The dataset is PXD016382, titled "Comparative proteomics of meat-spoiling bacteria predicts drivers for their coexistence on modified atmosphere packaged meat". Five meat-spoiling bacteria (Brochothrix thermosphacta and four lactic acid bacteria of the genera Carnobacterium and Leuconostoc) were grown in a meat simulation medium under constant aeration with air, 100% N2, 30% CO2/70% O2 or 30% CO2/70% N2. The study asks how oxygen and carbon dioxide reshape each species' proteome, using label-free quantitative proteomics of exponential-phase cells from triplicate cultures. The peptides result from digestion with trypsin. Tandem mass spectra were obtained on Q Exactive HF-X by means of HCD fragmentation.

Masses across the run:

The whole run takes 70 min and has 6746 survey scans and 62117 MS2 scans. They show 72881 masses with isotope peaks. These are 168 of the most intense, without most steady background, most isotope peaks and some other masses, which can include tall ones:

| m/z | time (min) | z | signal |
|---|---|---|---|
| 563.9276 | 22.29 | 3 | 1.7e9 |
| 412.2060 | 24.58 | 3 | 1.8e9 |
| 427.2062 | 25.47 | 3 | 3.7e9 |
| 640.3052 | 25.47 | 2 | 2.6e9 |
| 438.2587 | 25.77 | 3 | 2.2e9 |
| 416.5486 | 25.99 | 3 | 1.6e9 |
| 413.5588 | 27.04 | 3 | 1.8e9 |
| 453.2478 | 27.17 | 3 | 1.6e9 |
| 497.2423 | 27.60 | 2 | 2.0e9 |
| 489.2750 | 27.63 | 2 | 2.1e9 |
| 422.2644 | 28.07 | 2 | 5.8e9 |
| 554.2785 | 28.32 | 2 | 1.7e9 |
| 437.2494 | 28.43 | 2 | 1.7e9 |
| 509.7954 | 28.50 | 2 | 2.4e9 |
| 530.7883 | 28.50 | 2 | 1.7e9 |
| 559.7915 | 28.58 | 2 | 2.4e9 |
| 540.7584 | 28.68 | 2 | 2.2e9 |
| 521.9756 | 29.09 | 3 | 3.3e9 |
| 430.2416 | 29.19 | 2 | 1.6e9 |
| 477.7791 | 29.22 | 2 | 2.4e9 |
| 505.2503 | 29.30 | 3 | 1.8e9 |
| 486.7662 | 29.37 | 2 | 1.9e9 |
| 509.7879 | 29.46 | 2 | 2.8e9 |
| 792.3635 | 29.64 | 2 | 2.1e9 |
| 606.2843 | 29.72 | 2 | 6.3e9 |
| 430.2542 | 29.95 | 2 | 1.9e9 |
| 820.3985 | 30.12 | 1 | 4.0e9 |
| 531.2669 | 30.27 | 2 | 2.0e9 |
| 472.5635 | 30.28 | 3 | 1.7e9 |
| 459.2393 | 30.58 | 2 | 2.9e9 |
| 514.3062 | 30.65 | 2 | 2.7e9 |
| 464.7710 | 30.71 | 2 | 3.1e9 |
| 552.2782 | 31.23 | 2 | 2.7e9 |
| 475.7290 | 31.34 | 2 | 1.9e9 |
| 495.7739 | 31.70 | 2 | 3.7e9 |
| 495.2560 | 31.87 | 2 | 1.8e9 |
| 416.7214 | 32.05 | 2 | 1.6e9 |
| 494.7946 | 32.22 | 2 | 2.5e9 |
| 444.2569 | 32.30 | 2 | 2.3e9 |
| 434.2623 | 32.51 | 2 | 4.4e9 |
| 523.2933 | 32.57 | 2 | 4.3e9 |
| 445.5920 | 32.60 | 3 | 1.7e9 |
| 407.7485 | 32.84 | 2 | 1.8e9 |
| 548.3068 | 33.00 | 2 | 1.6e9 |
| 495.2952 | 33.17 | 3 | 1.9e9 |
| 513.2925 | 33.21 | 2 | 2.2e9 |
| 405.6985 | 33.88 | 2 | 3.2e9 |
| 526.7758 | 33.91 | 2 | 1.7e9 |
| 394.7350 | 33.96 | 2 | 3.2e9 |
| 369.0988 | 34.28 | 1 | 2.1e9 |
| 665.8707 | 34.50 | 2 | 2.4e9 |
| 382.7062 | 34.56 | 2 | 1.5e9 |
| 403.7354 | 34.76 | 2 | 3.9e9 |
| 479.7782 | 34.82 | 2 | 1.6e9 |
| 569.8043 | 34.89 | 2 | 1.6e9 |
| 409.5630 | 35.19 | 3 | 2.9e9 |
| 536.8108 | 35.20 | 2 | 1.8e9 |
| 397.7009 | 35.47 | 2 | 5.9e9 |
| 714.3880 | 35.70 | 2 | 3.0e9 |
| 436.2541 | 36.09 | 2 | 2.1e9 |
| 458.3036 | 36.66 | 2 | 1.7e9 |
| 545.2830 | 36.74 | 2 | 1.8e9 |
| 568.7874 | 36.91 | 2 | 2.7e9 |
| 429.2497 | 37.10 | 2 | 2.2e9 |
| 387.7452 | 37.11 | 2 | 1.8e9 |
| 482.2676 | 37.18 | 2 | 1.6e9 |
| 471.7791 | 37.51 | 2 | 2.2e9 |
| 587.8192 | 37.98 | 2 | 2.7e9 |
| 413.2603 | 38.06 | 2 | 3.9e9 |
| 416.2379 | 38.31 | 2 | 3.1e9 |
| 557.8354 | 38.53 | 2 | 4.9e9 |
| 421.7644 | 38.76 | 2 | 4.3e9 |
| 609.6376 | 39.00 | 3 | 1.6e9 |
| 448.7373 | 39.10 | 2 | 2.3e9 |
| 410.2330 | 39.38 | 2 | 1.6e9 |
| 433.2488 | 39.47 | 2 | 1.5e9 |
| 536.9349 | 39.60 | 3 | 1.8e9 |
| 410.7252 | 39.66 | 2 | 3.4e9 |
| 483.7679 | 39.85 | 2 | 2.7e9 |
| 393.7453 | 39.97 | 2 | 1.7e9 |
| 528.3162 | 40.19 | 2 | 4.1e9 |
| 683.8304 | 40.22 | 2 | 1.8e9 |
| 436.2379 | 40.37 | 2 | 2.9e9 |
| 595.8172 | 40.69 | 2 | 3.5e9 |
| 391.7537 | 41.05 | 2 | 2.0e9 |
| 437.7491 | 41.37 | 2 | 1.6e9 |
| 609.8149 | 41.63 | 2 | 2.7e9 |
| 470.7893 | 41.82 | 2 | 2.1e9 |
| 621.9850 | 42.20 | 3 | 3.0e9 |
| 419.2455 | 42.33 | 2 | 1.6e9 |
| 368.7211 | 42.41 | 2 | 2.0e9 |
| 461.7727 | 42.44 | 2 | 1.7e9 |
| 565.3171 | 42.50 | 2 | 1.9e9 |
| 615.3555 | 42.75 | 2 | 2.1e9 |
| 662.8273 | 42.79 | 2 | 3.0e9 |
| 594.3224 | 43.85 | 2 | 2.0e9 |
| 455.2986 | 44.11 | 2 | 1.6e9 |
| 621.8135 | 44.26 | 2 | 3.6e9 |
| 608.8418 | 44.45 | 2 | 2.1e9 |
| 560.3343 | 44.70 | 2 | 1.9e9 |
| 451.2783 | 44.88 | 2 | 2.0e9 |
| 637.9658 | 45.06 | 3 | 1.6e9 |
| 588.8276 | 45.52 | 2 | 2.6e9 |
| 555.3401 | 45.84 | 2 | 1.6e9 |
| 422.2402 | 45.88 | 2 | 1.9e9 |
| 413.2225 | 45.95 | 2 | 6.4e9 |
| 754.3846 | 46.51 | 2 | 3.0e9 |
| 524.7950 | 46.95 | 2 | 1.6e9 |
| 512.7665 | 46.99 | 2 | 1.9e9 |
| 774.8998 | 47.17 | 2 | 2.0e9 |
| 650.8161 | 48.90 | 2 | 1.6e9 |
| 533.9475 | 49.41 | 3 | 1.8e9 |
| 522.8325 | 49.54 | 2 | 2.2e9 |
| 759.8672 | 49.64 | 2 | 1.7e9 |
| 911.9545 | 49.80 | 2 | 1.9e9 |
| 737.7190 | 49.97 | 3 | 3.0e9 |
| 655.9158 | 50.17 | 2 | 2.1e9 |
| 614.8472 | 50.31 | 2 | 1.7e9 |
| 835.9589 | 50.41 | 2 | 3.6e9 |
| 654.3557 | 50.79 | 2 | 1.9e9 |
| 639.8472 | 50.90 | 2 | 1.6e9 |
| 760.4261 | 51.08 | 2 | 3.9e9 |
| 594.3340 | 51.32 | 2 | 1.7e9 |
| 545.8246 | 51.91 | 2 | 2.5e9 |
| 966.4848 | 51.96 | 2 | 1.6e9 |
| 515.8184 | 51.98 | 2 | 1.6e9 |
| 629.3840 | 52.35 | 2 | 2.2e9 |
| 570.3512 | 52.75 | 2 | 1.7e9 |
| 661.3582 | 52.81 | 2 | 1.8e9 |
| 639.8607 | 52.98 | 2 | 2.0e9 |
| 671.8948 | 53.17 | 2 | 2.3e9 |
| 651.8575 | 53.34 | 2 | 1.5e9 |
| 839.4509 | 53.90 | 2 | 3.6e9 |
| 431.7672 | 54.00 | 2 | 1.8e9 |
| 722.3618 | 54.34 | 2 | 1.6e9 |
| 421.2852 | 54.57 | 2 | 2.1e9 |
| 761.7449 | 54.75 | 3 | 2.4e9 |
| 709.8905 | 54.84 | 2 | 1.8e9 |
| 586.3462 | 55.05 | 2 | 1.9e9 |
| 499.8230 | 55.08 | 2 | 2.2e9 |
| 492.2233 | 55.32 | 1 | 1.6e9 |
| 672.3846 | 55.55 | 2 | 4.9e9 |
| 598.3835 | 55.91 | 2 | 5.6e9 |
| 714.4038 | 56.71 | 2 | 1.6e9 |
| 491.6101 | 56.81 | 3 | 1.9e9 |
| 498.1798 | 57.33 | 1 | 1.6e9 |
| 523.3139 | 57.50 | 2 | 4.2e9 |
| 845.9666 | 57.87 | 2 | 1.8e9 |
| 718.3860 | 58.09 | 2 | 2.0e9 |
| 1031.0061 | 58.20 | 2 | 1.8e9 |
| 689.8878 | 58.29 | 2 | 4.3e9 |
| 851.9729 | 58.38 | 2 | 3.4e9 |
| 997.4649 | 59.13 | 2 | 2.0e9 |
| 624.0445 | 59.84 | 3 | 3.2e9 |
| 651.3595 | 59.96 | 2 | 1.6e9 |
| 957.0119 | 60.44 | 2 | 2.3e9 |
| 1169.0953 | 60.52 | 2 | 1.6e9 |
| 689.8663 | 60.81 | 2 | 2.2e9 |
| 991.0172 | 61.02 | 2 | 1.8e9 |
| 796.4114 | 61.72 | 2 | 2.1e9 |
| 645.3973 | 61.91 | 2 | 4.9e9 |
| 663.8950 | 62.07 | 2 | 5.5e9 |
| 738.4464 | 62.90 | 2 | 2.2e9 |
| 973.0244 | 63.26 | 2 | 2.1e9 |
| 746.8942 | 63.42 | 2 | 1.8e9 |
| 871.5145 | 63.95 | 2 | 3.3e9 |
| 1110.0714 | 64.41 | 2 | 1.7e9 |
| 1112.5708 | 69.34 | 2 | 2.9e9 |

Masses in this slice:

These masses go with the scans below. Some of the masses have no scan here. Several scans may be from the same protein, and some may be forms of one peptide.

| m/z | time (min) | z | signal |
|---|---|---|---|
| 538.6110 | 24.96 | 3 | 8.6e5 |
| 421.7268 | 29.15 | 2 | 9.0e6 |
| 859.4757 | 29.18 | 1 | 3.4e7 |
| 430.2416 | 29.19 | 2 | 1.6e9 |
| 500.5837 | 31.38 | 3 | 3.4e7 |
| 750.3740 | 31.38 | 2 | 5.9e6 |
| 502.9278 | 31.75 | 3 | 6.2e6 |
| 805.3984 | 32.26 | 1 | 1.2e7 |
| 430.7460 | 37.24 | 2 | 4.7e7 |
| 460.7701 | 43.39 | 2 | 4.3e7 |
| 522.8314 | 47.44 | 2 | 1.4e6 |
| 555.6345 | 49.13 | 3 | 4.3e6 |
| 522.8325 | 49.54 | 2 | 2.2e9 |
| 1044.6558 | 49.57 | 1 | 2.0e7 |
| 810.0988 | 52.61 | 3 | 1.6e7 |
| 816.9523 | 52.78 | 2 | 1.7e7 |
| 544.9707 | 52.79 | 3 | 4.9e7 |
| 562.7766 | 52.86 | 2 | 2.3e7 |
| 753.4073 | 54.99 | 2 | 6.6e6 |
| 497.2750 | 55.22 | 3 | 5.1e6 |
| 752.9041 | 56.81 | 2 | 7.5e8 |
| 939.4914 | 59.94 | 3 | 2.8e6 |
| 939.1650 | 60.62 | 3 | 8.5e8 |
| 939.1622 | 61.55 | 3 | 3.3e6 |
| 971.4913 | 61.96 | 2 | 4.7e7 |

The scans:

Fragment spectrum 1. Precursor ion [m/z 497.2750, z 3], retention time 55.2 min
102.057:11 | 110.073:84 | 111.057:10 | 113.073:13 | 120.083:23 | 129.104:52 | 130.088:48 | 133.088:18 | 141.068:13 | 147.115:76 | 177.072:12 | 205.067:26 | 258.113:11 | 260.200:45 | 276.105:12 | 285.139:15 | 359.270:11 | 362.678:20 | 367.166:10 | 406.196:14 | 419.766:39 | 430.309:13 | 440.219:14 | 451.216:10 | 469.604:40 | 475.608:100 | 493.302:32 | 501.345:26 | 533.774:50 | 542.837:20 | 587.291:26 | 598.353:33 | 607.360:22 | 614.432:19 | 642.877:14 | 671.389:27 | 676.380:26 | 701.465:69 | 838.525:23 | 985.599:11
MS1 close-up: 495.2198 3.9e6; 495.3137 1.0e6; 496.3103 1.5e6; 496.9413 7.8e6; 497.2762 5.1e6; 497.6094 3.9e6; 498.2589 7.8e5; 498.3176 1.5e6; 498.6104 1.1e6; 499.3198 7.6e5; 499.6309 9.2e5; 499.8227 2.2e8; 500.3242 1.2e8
Ion assignments: none made
Proposed peptides: no confident match

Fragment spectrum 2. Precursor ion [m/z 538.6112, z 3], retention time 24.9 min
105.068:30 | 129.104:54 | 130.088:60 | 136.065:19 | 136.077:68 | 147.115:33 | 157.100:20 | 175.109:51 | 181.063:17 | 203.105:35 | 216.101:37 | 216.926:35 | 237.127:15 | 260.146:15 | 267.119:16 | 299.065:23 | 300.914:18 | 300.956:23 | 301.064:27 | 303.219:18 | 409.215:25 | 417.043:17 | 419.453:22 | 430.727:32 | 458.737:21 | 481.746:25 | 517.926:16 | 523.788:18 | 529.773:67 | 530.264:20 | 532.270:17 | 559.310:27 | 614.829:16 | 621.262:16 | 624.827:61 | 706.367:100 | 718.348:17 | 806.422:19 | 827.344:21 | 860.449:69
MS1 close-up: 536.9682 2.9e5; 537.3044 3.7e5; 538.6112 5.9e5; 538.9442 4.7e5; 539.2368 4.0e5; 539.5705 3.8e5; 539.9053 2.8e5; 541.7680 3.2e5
Ion assignments: y1-H2O at 129.10, y1-NH3 at 130.09, imm. Y at 136.08, y1 at 147.12, a2 at 175.11, b2 at 203.11, int TN at 216.10, y2 at 303.22, y6++ at 409.22, y8++ at 523.79, int KTNE[Carbamidomethyl] at 530.26, y9++ at 559.31, y10++ at 624.83, y11++ at 706.37
Proposed peptides: {"TTYMAKTNE[Carbamidomethyl]VDRK": "30%", "TTYMAK[Carbamidomethyl]TNEVDRK": "25%", "TTYMAKTNEVD[Carbamidomethyl]RK": "15%"}
These differ only in where the modification sits.
Protein: Large ribosomal subunit protein uL13 (rplM, A0A2R7ZU51), if the peptide is right

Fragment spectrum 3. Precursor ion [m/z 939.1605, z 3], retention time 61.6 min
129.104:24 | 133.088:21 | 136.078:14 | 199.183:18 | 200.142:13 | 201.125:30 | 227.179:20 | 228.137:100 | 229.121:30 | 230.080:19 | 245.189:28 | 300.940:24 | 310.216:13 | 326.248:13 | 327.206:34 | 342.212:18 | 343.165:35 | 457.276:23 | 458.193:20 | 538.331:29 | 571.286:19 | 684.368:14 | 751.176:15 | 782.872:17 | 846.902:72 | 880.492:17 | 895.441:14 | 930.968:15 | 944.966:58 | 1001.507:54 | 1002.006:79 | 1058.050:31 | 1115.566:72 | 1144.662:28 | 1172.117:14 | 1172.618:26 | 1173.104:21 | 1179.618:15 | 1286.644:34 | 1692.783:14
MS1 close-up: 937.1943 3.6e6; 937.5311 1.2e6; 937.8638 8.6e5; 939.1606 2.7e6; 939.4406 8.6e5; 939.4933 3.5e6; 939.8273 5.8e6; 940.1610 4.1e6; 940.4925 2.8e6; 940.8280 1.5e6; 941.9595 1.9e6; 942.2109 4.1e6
Ion assignments: imm. Y at 136.08, a2 at 200.14, int LD-CO at 201.13, y2-H2O at 227.18, b2 at 228.14, int LD at 229.12, y2 at 245.19, int PVL at 310.22, int VLL at 326.25, b3 at 327.21, int DIN at 343.17, int PVLLD at 538.33, y6-NH3 at 684.37, b14++ at 782.87, b15++ at 846.90, b17++ at 944.97, b18++ at 1001.51, b18++ iso1 at 1002.01, b19++ at 1058.05, b20++ at 1115.57, b21++ at 1172.12, b21++ iso1 at 1172.62, b15 at 1692.78
Proposed peptides: {"LNVYGGTEHEHQAQQPVLLDINNLI": "90%"}
Protein: Large ribosomal subunit protein uL13 (rplM, A0A2R7ZU51)

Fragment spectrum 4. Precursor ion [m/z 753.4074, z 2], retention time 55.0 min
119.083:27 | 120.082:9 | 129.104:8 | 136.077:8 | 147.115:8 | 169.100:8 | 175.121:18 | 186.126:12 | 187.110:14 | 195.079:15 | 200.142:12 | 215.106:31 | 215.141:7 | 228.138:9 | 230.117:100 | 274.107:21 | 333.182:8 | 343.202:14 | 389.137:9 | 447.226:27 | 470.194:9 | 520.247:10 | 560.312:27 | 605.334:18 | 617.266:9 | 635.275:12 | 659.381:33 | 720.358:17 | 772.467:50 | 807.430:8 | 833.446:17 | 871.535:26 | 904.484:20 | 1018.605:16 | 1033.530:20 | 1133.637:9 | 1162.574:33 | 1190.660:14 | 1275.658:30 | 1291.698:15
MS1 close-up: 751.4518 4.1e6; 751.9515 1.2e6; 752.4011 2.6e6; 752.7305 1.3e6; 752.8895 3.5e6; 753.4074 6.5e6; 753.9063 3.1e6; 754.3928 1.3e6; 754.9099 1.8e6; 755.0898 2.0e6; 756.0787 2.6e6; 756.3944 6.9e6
Ion assignments: imm. F at 120.08, y1-H2O at 129.10, y1 at 147.12, a2 at 187.11, int IN-CO at 200.14, b2 at 215.11, int IN at 228.14, int DTG at 274.11, y3 at 333.18, int DTGD at 389.14, y4 at 447.23, b5-H2O at 470.19, y5 at 560.31, b6-H2O at 617.27, b6 at 635.28, y6 at 659.38, y7 at 772.47, y8 at 871.54, y9 at 1018.61, y10 at 1133.64, y11 at 1190.66, y12 at 1291.70
Proposed peptides: {"VDTGDFVIVINADK": "99%"}
Protein: Large ribosomal subunit protein uL13 (rplM, A0A2R7ZU51)

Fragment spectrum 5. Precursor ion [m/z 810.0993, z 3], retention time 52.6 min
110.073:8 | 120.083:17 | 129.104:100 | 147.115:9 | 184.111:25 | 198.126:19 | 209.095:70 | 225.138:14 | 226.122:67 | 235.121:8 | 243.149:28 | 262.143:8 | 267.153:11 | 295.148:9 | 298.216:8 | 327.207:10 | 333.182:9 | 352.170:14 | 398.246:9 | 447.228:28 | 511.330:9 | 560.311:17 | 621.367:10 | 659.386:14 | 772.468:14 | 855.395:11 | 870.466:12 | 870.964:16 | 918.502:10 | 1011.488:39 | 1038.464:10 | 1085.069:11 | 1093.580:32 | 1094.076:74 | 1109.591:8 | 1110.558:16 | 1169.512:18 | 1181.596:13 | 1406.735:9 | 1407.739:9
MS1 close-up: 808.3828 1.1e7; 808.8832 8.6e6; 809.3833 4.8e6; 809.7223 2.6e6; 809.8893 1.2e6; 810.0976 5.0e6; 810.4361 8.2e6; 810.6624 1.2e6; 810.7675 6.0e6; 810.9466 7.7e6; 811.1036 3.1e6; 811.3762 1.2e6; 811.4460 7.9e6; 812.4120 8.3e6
Relative to scan 4, the neutral mass is about 922.48 Da heavier. The peaks in common include scan 4's y1, y3, y4, y5, y6 and y7.
Ion assignments: imm. H at 110.07, imm. F at 120.08, y1-H2O at 129.10, y1 at 147.12, b2-H2O at 225.14, b2-NH3 at 226.12, b2 at 243.15, y2 at 262.14, int KPT at 327.21, y3 at 333.18, int VINA at 398.25, y4 at 447.23, y5 at 560.31, y6 at 659.39, y7 at 772.47, y16++ at 870.47, y16++ iso1 at 870.96, y20-NH3++ at 1085.07, y20++ at 1093.58, y20++ iso1 at 1094.08, y13 at 1406.74, y13 iso1 at 1407.74
Proposed peptides: {"NKPTFTPHVDTGDFVIVINADK": "90%"}
Protein: Large ribosomal subunit protein uL13 (rplM, A0A2R7ZU51)
Further peaks fit a co-eluting peptide: LLAAAAVGVTSDTFER [z=2] - b3 at 298.22, b6 at 511.33, y7 at 855.40, y9 at 1011.49, y10 at 1110.56, y11 at 1181.60

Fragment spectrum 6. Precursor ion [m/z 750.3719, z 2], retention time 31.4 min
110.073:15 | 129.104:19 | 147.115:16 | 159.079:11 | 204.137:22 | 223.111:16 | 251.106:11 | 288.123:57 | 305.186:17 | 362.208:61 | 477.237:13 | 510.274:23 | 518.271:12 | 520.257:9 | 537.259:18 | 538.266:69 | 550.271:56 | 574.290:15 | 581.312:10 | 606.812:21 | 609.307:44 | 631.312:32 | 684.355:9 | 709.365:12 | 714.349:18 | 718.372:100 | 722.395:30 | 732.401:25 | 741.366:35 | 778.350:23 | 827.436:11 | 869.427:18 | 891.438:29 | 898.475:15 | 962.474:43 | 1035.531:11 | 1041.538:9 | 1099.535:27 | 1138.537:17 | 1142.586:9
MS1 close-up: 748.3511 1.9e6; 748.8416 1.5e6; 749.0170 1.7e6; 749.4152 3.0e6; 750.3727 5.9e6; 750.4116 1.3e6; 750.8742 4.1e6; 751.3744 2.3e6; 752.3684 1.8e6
Ion assignments: y1-H2O at 129.10, y1 at 147.12, b5 at 518.27, y4 at 609.31, y5 at 722.40, parent-H2O++ at 741.37, b7 at 778.35, b8 at 891.44
Proposed peptides: {"ALDFAMEIFWEK": "85%"}
Protein: TetR/AcrR family transcriptional regulator (CNY62_03595, A0A1D2K1L3, Brochothrix thermosphacta)

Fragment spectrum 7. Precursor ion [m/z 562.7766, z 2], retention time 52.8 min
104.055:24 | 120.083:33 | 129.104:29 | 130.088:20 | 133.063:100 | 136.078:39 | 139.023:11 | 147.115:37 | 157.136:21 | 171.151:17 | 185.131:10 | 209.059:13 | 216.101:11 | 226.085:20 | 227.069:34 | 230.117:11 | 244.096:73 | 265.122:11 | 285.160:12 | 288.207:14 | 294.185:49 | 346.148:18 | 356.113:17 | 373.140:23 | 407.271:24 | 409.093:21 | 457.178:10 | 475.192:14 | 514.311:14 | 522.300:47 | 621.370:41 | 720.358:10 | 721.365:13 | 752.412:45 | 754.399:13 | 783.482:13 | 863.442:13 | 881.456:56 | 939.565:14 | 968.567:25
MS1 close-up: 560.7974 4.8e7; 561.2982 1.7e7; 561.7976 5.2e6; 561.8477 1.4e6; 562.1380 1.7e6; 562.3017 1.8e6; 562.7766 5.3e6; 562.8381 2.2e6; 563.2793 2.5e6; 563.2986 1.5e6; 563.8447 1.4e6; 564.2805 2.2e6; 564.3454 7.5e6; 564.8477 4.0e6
Ion assignments: imm. M at 104.06, imm. F at 120.08, y1-H2O at 129.10, y1-NH3 at 130.09, y1 at 147.12, a2 at 216.10, b2-H2O at 226.09, b2-NH3 at 227.07, b2 at 244.10, y2 at 294.19, int MVD at 346.15, b3-NH3 at 356.11, b3 at 373.14, y3 at 407.27, int EMVD at 475.19, y4 at 522.30, y5 at 621.37, y6 at 752.41, y7-H2O at 863.44, y7 at 881.46
Proposed peptides: {"DQEMVDIFK": "99%"}
Protein: DUF1456 family protein (MX635_12745, A0AAW8RC70)

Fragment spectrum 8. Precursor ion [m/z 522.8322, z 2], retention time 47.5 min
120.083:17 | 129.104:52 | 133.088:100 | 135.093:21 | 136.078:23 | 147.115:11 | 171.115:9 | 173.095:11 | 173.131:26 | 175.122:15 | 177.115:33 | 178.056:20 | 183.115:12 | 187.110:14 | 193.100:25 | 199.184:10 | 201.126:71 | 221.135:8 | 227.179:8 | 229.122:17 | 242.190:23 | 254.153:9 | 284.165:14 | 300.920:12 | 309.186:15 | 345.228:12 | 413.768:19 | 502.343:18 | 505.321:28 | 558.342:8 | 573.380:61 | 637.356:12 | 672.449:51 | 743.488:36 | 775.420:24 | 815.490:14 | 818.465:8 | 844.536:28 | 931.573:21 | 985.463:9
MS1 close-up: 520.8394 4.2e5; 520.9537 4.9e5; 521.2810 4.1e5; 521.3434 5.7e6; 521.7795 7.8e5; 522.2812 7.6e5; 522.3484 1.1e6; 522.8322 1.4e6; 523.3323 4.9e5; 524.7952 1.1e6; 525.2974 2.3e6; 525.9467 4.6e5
Ion assignments: int AV at 171.12, int TA at 173.10, a2 at 173.13, y1 at 175.12, b2-H2O at 183.12, int IL-CO at 199.18, b2 at 201.13, int IL at 227.18, b3-H2O at 284.17, y8-H2O++ at 413.77, y4 at 502.34, y5 at 573.38, y6 at 672.45, y7 at 743.49, y8 at 844.54, y9 at 931.57
Proposed peptides: {"LSTAVATILR": "99%"}
Protein: Large ribosomal subunit protein uL13 (rplM, A0A2R7ZU51)

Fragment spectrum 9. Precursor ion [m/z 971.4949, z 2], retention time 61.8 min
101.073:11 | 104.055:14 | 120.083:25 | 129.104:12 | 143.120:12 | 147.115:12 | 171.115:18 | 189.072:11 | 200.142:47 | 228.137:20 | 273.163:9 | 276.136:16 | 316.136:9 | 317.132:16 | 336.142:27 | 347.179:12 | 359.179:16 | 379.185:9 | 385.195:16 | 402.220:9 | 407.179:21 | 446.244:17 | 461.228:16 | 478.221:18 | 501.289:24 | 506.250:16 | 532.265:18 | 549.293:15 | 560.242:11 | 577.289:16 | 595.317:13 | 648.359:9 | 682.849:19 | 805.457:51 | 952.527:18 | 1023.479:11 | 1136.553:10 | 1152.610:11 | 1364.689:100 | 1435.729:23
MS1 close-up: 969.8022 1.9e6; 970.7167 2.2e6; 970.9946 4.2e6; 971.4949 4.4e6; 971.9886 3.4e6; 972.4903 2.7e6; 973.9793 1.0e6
Ion assignments: imm. M at 104.06, imm. F at 120.08, y1-H2O at 129.10, a2 at 143.12, y1 at 147.12, b2 at 171.12, int MG at 189.07, int GFA at 276.14, int MGF at 336.14, b4 at 359.18, int MGFA at 407.18, b5 at 506.25, a6 at 549.29, int PDAEF at 560.24, b6 at 577.29, y5 at 595.32, y12++ at 682.85, y7 at 805.46, y8 at 952.53, y10 at 1152.61, y12 at 1364.69, y13 at 1435.73
Proposed peptides: {"AVMGFAPDAEFPLTFAEK as its M+1 isotope": "90%"}
Protein: Dipeptidase (CKN69_10985, A0A7Z8G4U7)

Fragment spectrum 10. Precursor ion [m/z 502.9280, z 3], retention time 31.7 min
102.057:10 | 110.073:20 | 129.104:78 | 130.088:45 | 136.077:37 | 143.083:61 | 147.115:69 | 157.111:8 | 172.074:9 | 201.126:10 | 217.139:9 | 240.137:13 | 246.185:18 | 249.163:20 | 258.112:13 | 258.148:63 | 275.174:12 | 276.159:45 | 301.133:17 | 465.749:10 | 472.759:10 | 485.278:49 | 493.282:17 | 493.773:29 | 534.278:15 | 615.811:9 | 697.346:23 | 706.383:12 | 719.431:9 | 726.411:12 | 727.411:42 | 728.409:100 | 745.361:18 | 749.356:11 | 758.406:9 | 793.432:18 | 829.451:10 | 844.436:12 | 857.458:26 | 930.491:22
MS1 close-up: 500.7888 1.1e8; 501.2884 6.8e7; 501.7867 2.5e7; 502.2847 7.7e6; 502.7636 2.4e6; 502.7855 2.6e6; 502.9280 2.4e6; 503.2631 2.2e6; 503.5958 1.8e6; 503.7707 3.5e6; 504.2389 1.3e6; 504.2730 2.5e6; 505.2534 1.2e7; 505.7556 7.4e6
Ion assignments: imm. H at 110.07, y1-H2O at 129.10, y1-NH3 at 130.09, imm. Y at 136.08, y1 at 147.12, a2 at 249.16, y9++ at 465.75, y5-NH3 at 485.28, y10++ at 534.28, y11++ at 615.81, y12++ at 697.35, y8 at 793.43, y9 at 930.49
Proposed peptides: {"IYYHHSGFQGGLK": "99%"}
Protein: Large ribosomal subunit protein uL13 (rplM, A0A2R7ZU51)

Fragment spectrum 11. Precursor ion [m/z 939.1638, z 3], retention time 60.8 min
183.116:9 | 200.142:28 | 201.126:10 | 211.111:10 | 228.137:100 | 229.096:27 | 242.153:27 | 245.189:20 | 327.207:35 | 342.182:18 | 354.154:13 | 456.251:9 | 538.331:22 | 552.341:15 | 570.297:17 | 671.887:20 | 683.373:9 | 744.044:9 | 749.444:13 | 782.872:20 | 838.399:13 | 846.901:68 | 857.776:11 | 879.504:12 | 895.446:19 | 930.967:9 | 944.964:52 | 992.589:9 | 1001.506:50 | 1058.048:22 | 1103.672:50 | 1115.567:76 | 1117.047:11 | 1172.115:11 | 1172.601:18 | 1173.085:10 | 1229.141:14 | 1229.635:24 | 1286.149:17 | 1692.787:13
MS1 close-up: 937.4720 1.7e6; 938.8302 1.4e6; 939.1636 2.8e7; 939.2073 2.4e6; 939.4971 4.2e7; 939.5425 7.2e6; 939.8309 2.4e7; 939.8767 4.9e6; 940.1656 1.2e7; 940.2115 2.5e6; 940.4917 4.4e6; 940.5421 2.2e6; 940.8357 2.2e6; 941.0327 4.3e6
The same precursor as scan 3. The peaks in common include that scan's b15, b15++, b17++, b18++, b19++, b20++, b21++ and y2.
Ion assignments: a2 at 200.14, b2-NH3 at 211.11, b2 at 228.14, int NN at 229.10, y2 at 245.19, b3 at 327.21, int INN at 342.18, y4-NH3 at 456.25, int PVLLD at 538.33, b14++ at 782.87, b15++ at 846.90, b17++ at 944.96, b18++ at 1001.51, b19++ at 1058.05, b20++ at 1115.57, b21++ at 1172.12, b23++ at 1286.15, b15 at 1692.79
Proposed peptides: {"LNVYGGTEHEHQAQQPVLLDINNLI": "90%"}
Protein: Large ribosomal subunit protein uL13 (rplM, A0A2R7ZU51)

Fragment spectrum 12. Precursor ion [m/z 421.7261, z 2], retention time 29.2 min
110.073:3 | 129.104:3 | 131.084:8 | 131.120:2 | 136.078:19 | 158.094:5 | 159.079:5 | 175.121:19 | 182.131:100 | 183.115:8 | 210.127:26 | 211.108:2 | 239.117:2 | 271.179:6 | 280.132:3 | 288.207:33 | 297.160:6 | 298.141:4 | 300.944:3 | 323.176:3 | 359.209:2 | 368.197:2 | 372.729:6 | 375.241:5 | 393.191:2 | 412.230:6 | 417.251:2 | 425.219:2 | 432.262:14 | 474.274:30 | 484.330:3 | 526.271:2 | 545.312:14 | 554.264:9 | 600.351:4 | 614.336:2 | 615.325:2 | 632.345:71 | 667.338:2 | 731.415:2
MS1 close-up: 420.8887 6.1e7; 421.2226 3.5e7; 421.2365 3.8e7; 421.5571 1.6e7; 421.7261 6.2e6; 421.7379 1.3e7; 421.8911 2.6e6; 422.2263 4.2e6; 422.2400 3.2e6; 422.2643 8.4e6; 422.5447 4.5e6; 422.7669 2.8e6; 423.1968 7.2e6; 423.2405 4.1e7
Ion assignments: int SA-CO at 131.08, y1-NH3 at 158.09, int SA at 159.08, y1 at 175.12, a2 at 183.12, b2 at 211.11, y2-NH3 at 271.18, b3-H2O at 280.13, y2 at 288.21, b3 at 298.14, y3 at 417.25, y4 at 474.27, y5 at 545.31, y6-H2O at 614.34, y6 at 632.35, y7 at 731.42
Proposed peptides: {"[Gln->pyro-Glu]-QVSAGELR": "99%"}
Protein: Large ribosomal subunit protein uL13 (rplM, A0A2R7ZU51)

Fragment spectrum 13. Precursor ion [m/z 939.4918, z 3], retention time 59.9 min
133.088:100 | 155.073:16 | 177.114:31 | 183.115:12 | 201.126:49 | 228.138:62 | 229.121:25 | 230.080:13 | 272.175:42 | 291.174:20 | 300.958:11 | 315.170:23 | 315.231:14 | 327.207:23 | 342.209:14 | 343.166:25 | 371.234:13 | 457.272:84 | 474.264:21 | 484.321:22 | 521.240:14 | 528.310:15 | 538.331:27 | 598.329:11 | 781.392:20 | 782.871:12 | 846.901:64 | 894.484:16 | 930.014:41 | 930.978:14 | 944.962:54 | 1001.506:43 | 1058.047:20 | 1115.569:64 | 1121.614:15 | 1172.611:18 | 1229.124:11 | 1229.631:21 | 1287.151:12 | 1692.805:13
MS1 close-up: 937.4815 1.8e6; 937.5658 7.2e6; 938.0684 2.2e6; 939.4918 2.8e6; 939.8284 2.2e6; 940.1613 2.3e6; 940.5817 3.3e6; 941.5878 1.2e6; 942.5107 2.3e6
Against scan 11, this peptide measures about 0.98 Da heavier. The peaks in common include scan 11's b3, b14++, b15, b15++, b17++, b18++, b19++ and b20++.
Ion assignments: b2 at 228.14, b3 at 327.21, y3-H2O at 342.21, int DIN at 343.17, y4 at 474.26, int PVLLD at 538.33, b14++ at 782.87, b15++ at 846.90, b17++ at 944.96, b18++ at 1001.51, b19++ at 1058.05, b20++ at 1115.57, b22++ at 1229.12, b22++ iso1 at 1229.63, b15 at 1692.81
Proposed peptides: {"LNVYGGTEHEHQAQQPVLLDINN[Deamidated]LI": "55%", "LNVYGGTEHEHQAQQPVLLDIN[Deamidated]NLI": "30%"}
These differ only in where the modification sits.
Protein: Large ribosomal subunit protein uL13 (rplM, A0A2R7ZU51)

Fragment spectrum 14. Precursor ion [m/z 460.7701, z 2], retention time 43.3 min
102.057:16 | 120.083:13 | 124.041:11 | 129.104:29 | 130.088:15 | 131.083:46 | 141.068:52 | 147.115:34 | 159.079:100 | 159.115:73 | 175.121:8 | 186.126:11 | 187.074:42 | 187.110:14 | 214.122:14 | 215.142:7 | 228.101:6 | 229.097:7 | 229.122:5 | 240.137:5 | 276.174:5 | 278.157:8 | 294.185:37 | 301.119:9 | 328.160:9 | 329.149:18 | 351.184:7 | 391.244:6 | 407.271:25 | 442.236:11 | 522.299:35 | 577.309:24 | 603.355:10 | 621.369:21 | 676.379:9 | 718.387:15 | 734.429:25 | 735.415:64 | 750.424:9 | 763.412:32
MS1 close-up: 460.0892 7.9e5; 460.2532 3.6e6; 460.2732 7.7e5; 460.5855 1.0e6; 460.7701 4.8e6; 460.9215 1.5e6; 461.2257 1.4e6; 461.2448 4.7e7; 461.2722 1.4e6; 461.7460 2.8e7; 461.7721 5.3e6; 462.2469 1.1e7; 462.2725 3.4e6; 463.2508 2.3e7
Ion assignments: imm. F at 120.08, y1-H2O at 129.10, y1-NH3 at 130.09, y1 at 147.12, a2 at 159.12, b2 at 187.11, y2-H2O at 276.17, y2 at 294.19, y3 at 407.27, y5-NH3 at 603.36, y6 at 734.43
Proposed peptides: {"SVNNVLFK": "95%"}
Protein: DUF1456 family protein (MX635_12745, A0AAW8RC70)
Further peaks fit a co-eluting peptide: SASVADLMK [z=2] - b2 at 159.08, y2 at 278.16, y3 at 391.24, y5 at 577.31, y6 at 676.38, y7 at 763.41

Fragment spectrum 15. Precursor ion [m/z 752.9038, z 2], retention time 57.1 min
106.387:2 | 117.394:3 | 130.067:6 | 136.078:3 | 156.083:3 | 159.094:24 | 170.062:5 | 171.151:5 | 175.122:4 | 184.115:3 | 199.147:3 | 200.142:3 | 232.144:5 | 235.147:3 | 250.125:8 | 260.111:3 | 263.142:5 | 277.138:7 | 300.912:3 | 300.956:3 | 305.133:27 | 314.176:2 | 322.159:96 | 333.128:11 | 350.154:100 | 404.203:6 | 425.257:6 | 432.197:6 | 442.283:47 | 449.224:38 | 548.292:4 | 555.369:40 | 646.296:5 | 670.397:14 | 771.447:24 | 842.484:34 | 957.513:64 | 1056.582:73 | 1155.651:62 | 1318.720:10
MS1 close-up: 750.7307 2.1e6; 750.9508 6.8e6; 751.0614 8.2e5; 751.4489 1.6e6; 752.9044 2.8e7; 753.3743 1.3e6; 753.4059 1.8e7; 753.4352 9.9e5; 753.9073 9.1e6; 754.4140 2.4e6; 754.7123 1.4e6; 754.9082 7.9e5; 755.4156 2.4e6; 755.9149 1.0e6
Ion assignments: imm. Y at 136.08, imm. W at 159.09, int VV-CO at 171.15, y1 at 175.12, int VV at 199.15, y2 at 232.14, int YV-CO at 235.15, int YV at 263.14, int VVD at 314.18, a2 at 322.16, b2 at 350.15, y4-NH3 at 425.26, y4 at 442.28, b3 at 449.22, b4 at 548.29, y5 at 555.37, y6 at 670.40, y7 at 771.45, y8 at 842.48, y9 at 957.51, y10 at 1056.58, y11 at 1155.65, y12 at 1318.72
Proposed peptides: {"WYVVDATDIPLGR": "99%"}
Protein: Large ribosomal subunit protein uL13 (rplM, A0A2R7ZU51)

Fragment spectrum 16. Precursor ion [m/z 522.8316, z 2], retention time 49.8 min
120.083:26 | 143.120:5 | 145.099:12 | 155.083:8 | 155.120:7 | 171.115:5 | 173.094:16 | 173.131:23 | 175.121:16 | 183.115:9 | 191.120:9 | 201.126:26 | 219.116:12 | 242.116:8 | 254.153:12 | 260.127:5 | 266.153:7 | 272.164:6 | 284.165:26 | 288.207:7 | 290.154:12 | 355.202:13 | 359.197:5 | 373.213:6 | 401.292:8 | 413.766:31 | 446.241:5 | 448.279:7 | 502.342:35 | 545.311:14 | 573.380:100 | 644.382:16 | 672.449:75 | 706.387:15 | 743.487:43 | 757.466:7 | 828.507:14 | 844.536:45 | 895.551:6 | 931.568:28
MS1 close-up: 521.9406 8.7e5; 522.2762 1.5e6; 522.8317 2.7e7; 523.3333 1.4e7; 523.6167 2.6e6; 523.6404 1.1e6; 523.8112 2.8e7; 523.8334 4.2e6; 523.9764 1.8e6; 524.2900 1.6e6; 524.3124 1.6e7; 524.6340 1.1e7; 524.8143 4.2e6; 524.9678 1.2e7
Same precursor as scan 8, but 2 min later. Shared peaks include scan 8's b2, y1, y4, y5, y6, y7, y8 and y9.
Ion assignments: int AV-CO at 143.12, int TA-CO at 145.10, int TA-H2O at 155.08, int AV at 171.12, int TA at 173.09, a2 at 173.13, y1 at 175.12, b2-H2O at 183.12, b2 at 201.13, int STA-H2O at 242.12, int TAV-H2O at 254.15, int STA at 260.13, int TAV at 272.16, b3-H2O at 284.17, y2 at 288.21, b4-H2O at 355.20, int STAV at 359.20, b4 at 373.21, y3 at 401.29, y8-H2O++ at 413.77, y4 at 502.34, y5 at 573.38, y6 at 672.45, y7 at 743.49, y8 at 844.54, y9 at 931.57
Proposed peptides: {"LSTAVATILR": "99%"}
Protein: Large ribosomal subunit protein uL13 (rplM, A0A2R7ZU51)
Further peaks fit a co-eluting peptide: FAALVVVGDR [z=2] - b2 at 219.12, b3 at 290.15, y4 at 446.24, y5 at 545.31, y6 at 644.38, b8 at 757.47, y8 at 828.51

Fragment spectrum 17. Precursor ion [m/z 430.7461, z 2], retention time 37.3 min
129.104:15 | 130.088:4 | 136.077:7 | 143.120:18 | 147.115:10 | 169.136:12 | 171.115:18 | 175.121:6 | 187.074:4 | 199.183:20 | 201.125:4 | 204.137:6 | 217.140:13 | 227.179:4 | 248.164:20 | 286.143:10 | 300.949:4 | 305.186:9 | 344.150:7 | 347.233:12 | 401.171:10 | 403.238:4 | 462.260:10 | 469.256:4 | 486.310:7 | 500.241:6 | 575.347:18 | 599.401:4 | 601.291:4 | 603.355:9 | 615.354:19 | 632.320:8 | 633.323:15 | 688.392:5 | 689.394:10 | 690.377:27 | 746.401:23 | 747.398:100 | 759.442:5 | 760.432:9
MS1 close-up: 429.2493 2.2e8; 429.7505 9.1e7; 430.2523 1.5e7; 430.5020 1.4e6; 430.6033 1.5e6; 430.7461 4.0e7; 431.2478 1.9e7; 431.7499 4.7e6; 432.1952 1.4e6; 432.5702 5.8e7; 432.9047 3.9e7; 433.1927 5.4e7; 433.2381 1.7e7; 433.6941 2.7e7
Ion assignments: y1-H2O at 129.10, y1-NH3 at 130.09, a2 at 143.12, y1 at 147.12, b2 at 171.12, int VT at 201.13, y2 at 248.16, b3 at 286.14, int DLD at 344.15, y3 at 347.23, int GDLD at 401.17, y4 at 462.26, y5 at 575.35, y6 at 690.38, y7 at 747.40
Proposed peptides: {"LGDLDVTK": "99%"}
Protein: DUF1456 family protein (MX635_12745, A0AAW8RC70)

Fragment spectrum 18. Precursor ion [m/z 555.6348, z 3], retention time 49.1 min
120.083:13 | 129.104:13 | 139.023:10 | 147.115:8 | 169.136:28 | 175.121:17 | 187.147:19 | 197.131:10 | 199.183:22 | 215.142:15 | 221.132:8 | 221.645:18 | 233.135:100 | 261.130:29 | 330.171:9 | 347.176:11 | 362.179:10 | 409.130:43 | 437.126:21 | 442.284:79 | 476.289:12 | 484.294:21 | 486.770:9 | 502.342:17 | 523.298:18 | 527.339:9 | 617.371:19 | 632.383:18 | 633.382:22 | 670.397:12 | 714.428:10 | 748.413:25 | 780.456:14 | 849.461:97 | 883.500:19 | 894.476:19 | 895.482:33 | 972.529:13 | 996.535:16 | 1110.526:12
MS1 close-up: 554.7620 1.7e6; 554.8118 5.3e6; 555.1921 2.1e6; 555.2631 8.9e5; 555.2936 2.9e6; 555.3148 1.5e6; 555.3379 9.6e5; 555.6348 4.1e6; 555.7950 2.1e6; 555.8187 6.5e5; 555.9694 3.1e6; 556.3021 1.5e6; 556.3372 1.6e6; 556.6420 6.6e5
Ion assignments: y1 at 175.12, y4++ at 221.65, b2 at 347.18, y4 at 442.28, y6 at 670.40, b9 at 1110.53
Proposed peptides: {"KW[Dioxidation]YVVDATDIPLGR": "40%"}
Protein: Large ribosomal subunit protein uL13 (rplM, A0A2R7ZU51), if the peptide is right

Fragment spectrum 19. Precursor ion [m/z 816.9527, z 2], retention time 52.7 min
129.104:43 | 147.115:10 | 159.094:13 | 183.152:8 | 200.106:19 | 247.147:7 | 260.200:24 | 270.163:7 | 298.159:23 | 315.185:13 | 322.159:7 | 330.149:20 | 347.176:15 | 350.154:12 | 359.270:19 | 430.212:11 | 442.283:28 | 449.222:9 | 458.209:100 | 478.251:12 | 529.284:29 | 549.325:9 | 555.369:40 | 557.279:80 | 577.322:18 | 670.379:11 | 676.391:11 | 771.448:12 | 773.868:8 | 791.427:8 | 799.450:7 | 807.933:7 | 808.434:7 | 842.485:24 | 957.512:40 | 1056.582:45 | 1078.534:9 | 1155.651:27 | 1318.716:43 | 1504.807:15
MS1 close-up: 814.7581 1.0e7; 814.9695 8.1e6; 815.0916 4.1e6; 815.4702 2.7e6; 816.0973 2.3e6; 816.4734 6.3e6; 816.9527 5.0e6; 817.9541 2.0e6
Against scan 15, this peptide measures about 128.10 Da heavier. Shared peaks include scan 15's y4, y5, y7, y8, y9, y10, y11 and y12. Shifted by that mass: that scan's b2 to 478.25 (b3 here), b3 to 577.32 (b4 here), b4 to 676.39 (b5 here).
Ion assignments: imm. W at 159.09, b2-NH3 at 298.16, b2 at 315.19, int WY-CO at 322.16, int WY at 350.15, y4 at 442.28, int WYV at 449.22, b3 at 478.25, a4 at 549.33, y5 at 555.37, b4 at 577.32, b5 at 676.39, y7 at 771.45, b6 at 791.43, parent-NH3++ at 808.43, y8 at 842.49, y9 at 957.51, y10 at 1056.58, b9 at 1078.53, y11 at 1155.65, y12 at 1318.72, y13 at 1504.81
Proposed peptides: {"KWYVVDATDIPLGR": "99%"}
Protein: Large ribosomal subunit protein uL13 (rplM, A0A2R7ZU51)

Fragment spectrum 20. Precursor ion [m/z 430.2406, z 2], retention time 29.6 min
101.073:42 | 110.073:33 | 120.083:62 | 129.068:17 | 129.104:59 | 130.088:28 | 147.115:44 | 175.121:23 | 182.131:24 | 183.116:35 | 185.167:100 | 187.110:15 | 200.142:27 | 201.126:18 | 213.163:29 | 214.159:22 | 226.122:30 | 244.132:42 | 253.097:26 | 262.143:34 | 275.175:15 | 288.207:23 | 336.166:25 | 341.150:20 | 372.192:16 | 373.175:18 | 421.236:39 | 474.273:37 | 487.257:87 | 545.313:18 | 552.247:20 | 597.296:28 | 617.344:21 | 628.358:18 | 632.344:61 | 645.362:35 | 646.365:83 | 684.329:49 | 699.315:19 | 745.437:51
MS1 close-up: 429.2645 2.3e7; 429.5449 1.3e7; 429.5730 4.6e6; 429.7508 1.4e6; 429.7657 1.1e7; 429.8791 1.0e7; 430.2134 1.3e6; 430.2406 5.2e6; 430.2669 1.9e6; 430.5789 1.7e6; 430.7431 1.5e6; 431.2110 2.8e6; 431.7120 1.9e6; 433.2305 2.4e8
Against scan 12, this peptide measures about 17.03 Da heavier. Recurring here: scan 12's y1, y2, y4, y5 and y6.
Ion assignments: a1 at 101.07, y1 at 175.12, a2 at 200.14, y2 at 288.21, parent-H2O++ at 421.24, y4 at 474.27, y5 at 545.31, y6 at 632.34
Proposed peptides: {"QVSAGELR": "99%"}
Protein: Large ribosomal subunit protein uL13 (rplM, A0A2R7ZU51)

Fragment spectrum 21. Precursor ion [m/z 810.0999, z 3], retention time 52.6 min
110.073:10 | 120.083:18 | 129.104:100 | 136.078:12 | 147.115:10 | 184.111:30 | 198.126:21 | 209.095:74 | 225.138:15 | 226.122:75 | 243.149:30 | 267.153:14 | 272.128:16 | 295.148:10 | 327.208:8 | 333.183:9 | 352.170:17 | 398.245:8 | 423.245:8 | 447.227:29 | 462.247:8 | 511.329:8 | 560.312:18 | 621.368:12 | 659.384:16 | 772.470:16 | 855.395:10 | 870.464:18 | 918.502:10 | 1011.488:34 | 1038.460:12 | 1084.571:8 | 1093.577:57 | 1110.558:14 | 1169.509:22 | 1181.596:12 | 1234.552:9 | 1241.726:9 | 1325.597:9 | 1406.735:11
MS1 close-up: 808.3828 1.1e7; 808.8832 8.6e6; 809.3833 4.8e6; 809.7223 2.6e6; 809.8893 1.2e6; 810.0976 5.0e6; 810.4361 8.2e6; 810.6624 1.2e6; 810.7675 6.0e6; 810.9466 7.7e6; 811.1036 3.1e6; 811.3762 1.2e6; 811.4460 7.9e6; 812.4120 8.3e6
The same precursor as scan 5 and at about the same time. Recurring here: scan 5's y3, y4, y5, y6, y7, y13, y16++ and y20++.
Ion assignments: imm. H at 110.07, imm. F at 120.08, y1-H2O at 129.10, y1 at 147.12, b2-H2O at 225.14, b2-NH3 at 226.12, b2 at 243.15, int KPT at 327.21, y3 at 333.18, int HVD at 352.17, int VINA at 398.25, b4-H2O at 423.25, y4 at 447.23, b8++ at 462.25, y5 at 560.31, y6 at 659.38, y7 at 772.47, y16++ at 870.46, y20-H2O++ at 1084.57, y20++ at 1093.58, y13 at 1406.74
Proposed peptides: {"NKPTFTPHVDTGDFVIVINADK": "90%"}
Protein: Large ribosomal subunit protein uL13 (rplM, A0A2R7ZU51)
Further peaks fit a co-eluting peptide: LLAAAAVGVTSDTFER [z=2] - b6 at 511.33, y7 at 855.40, y9 at 1011.49, y10 at 1110.56, y11 at 1181.60

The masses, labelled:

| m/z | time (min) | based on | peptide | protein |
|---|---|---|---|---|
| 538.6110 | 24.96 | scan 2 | TTYMAKTNE[Carbamidomethyl]VDRK (only a guess) | rplM, if the peptide is right |
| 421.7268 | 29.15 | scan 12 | [Gln->pyro-Glu]-QVSAGELR | rplM |
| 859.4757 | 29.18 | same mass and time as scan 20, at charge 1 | QVSAGELR | rplM |
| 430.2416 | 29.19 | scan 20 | QVSAGELR | rplM |
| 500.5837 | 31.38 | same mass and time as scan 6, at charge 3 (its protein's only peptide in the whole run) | ALDFAMEIFWEK | TetR/AcrR family transcriptional regulator (A0A1D2K1L3) (rests on one peptide) |
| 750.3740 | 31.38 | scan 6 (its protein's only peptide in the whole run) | ALDFAMEIFWEK | TetR/AcrR family transcriptional regulator (A0A1D2K1L3) (rests on one peptide) |
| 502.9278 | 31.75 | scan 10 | IYYHHSGFQGGLK | rplM |
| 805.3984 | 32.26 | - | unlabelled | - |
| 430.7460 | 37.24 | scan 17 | LGDLDVTK | DUF1456 family protein (A0AAW8RC70) |
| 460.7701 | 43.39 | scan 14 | SVNNVLFK | DUF1456 family protein (A0AAW8RC70) |
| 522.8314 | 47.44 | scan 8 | LSTAVATILR | rplM |
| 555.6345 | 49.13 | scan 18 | KW[Dioxidation]YVVDATDIPLGR (only a guess) | rplM, if the peptide is right |
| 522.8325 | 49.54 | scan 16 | LSTAVATILR | rplM |
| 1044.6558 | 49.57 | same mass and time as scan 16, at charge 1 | LSTAVATILR | rplM |
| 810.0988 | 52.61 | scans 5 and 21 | NKPTFTPHVDTGDFVIVINADK | rplM |
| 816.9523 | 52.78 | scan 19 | KWYVVDATDIPLGR | rplM |
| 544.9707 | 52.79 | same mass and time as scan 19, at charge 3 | KWYVVDATDIPLGR | rplM |
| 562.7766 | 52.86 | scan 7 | DQEMVDIFK | DUF1456 family protein (A0AAW8RC70) |
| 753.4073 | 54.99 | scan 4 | VDTGDFVIVINADK | rplM |
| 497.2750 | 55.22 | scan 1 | unlabelled | - |
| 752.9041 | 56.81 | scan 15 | WYVVDATDIPLGR | rplM |
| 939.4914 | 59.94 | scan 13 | LNVYGGTEHEHQAQQPVLLDINN[Deamidated]LI (site uncertain) | rplM |
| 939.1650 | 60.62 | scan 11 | LNVYGGTEHEHQAQQPVLLDINNLI | rplM |
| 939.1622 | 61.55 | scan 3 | LNVYGGTEHEHQAQQPVLLDINNLI | rplM |
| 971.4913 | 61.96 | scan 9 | AVMGFAPDAEFPLTFAEK as its M+1 isotope | Dipeptidase (A0A7Z8G4U7) |

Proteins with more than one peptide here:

- Scans 3, 4, 5, 8, 10, 11, 12, 13, 15, 16, 19, 20 and 21: 8 peptides of Large ribosomal subunit protein uL13 (rplM, A0A2R7ZU51). These scans cover residues 15-38, 41-62, 74-94 and 123-147 of its 147 residues. Scans 2 and 18 may belong here too.
- Scans 7, 14 and 17: 3 peptides of DUF1456 family protein (MX635_12745, A0AAW8RC70). These scans cover residues 18-34 and 105-112 of its 174 residues.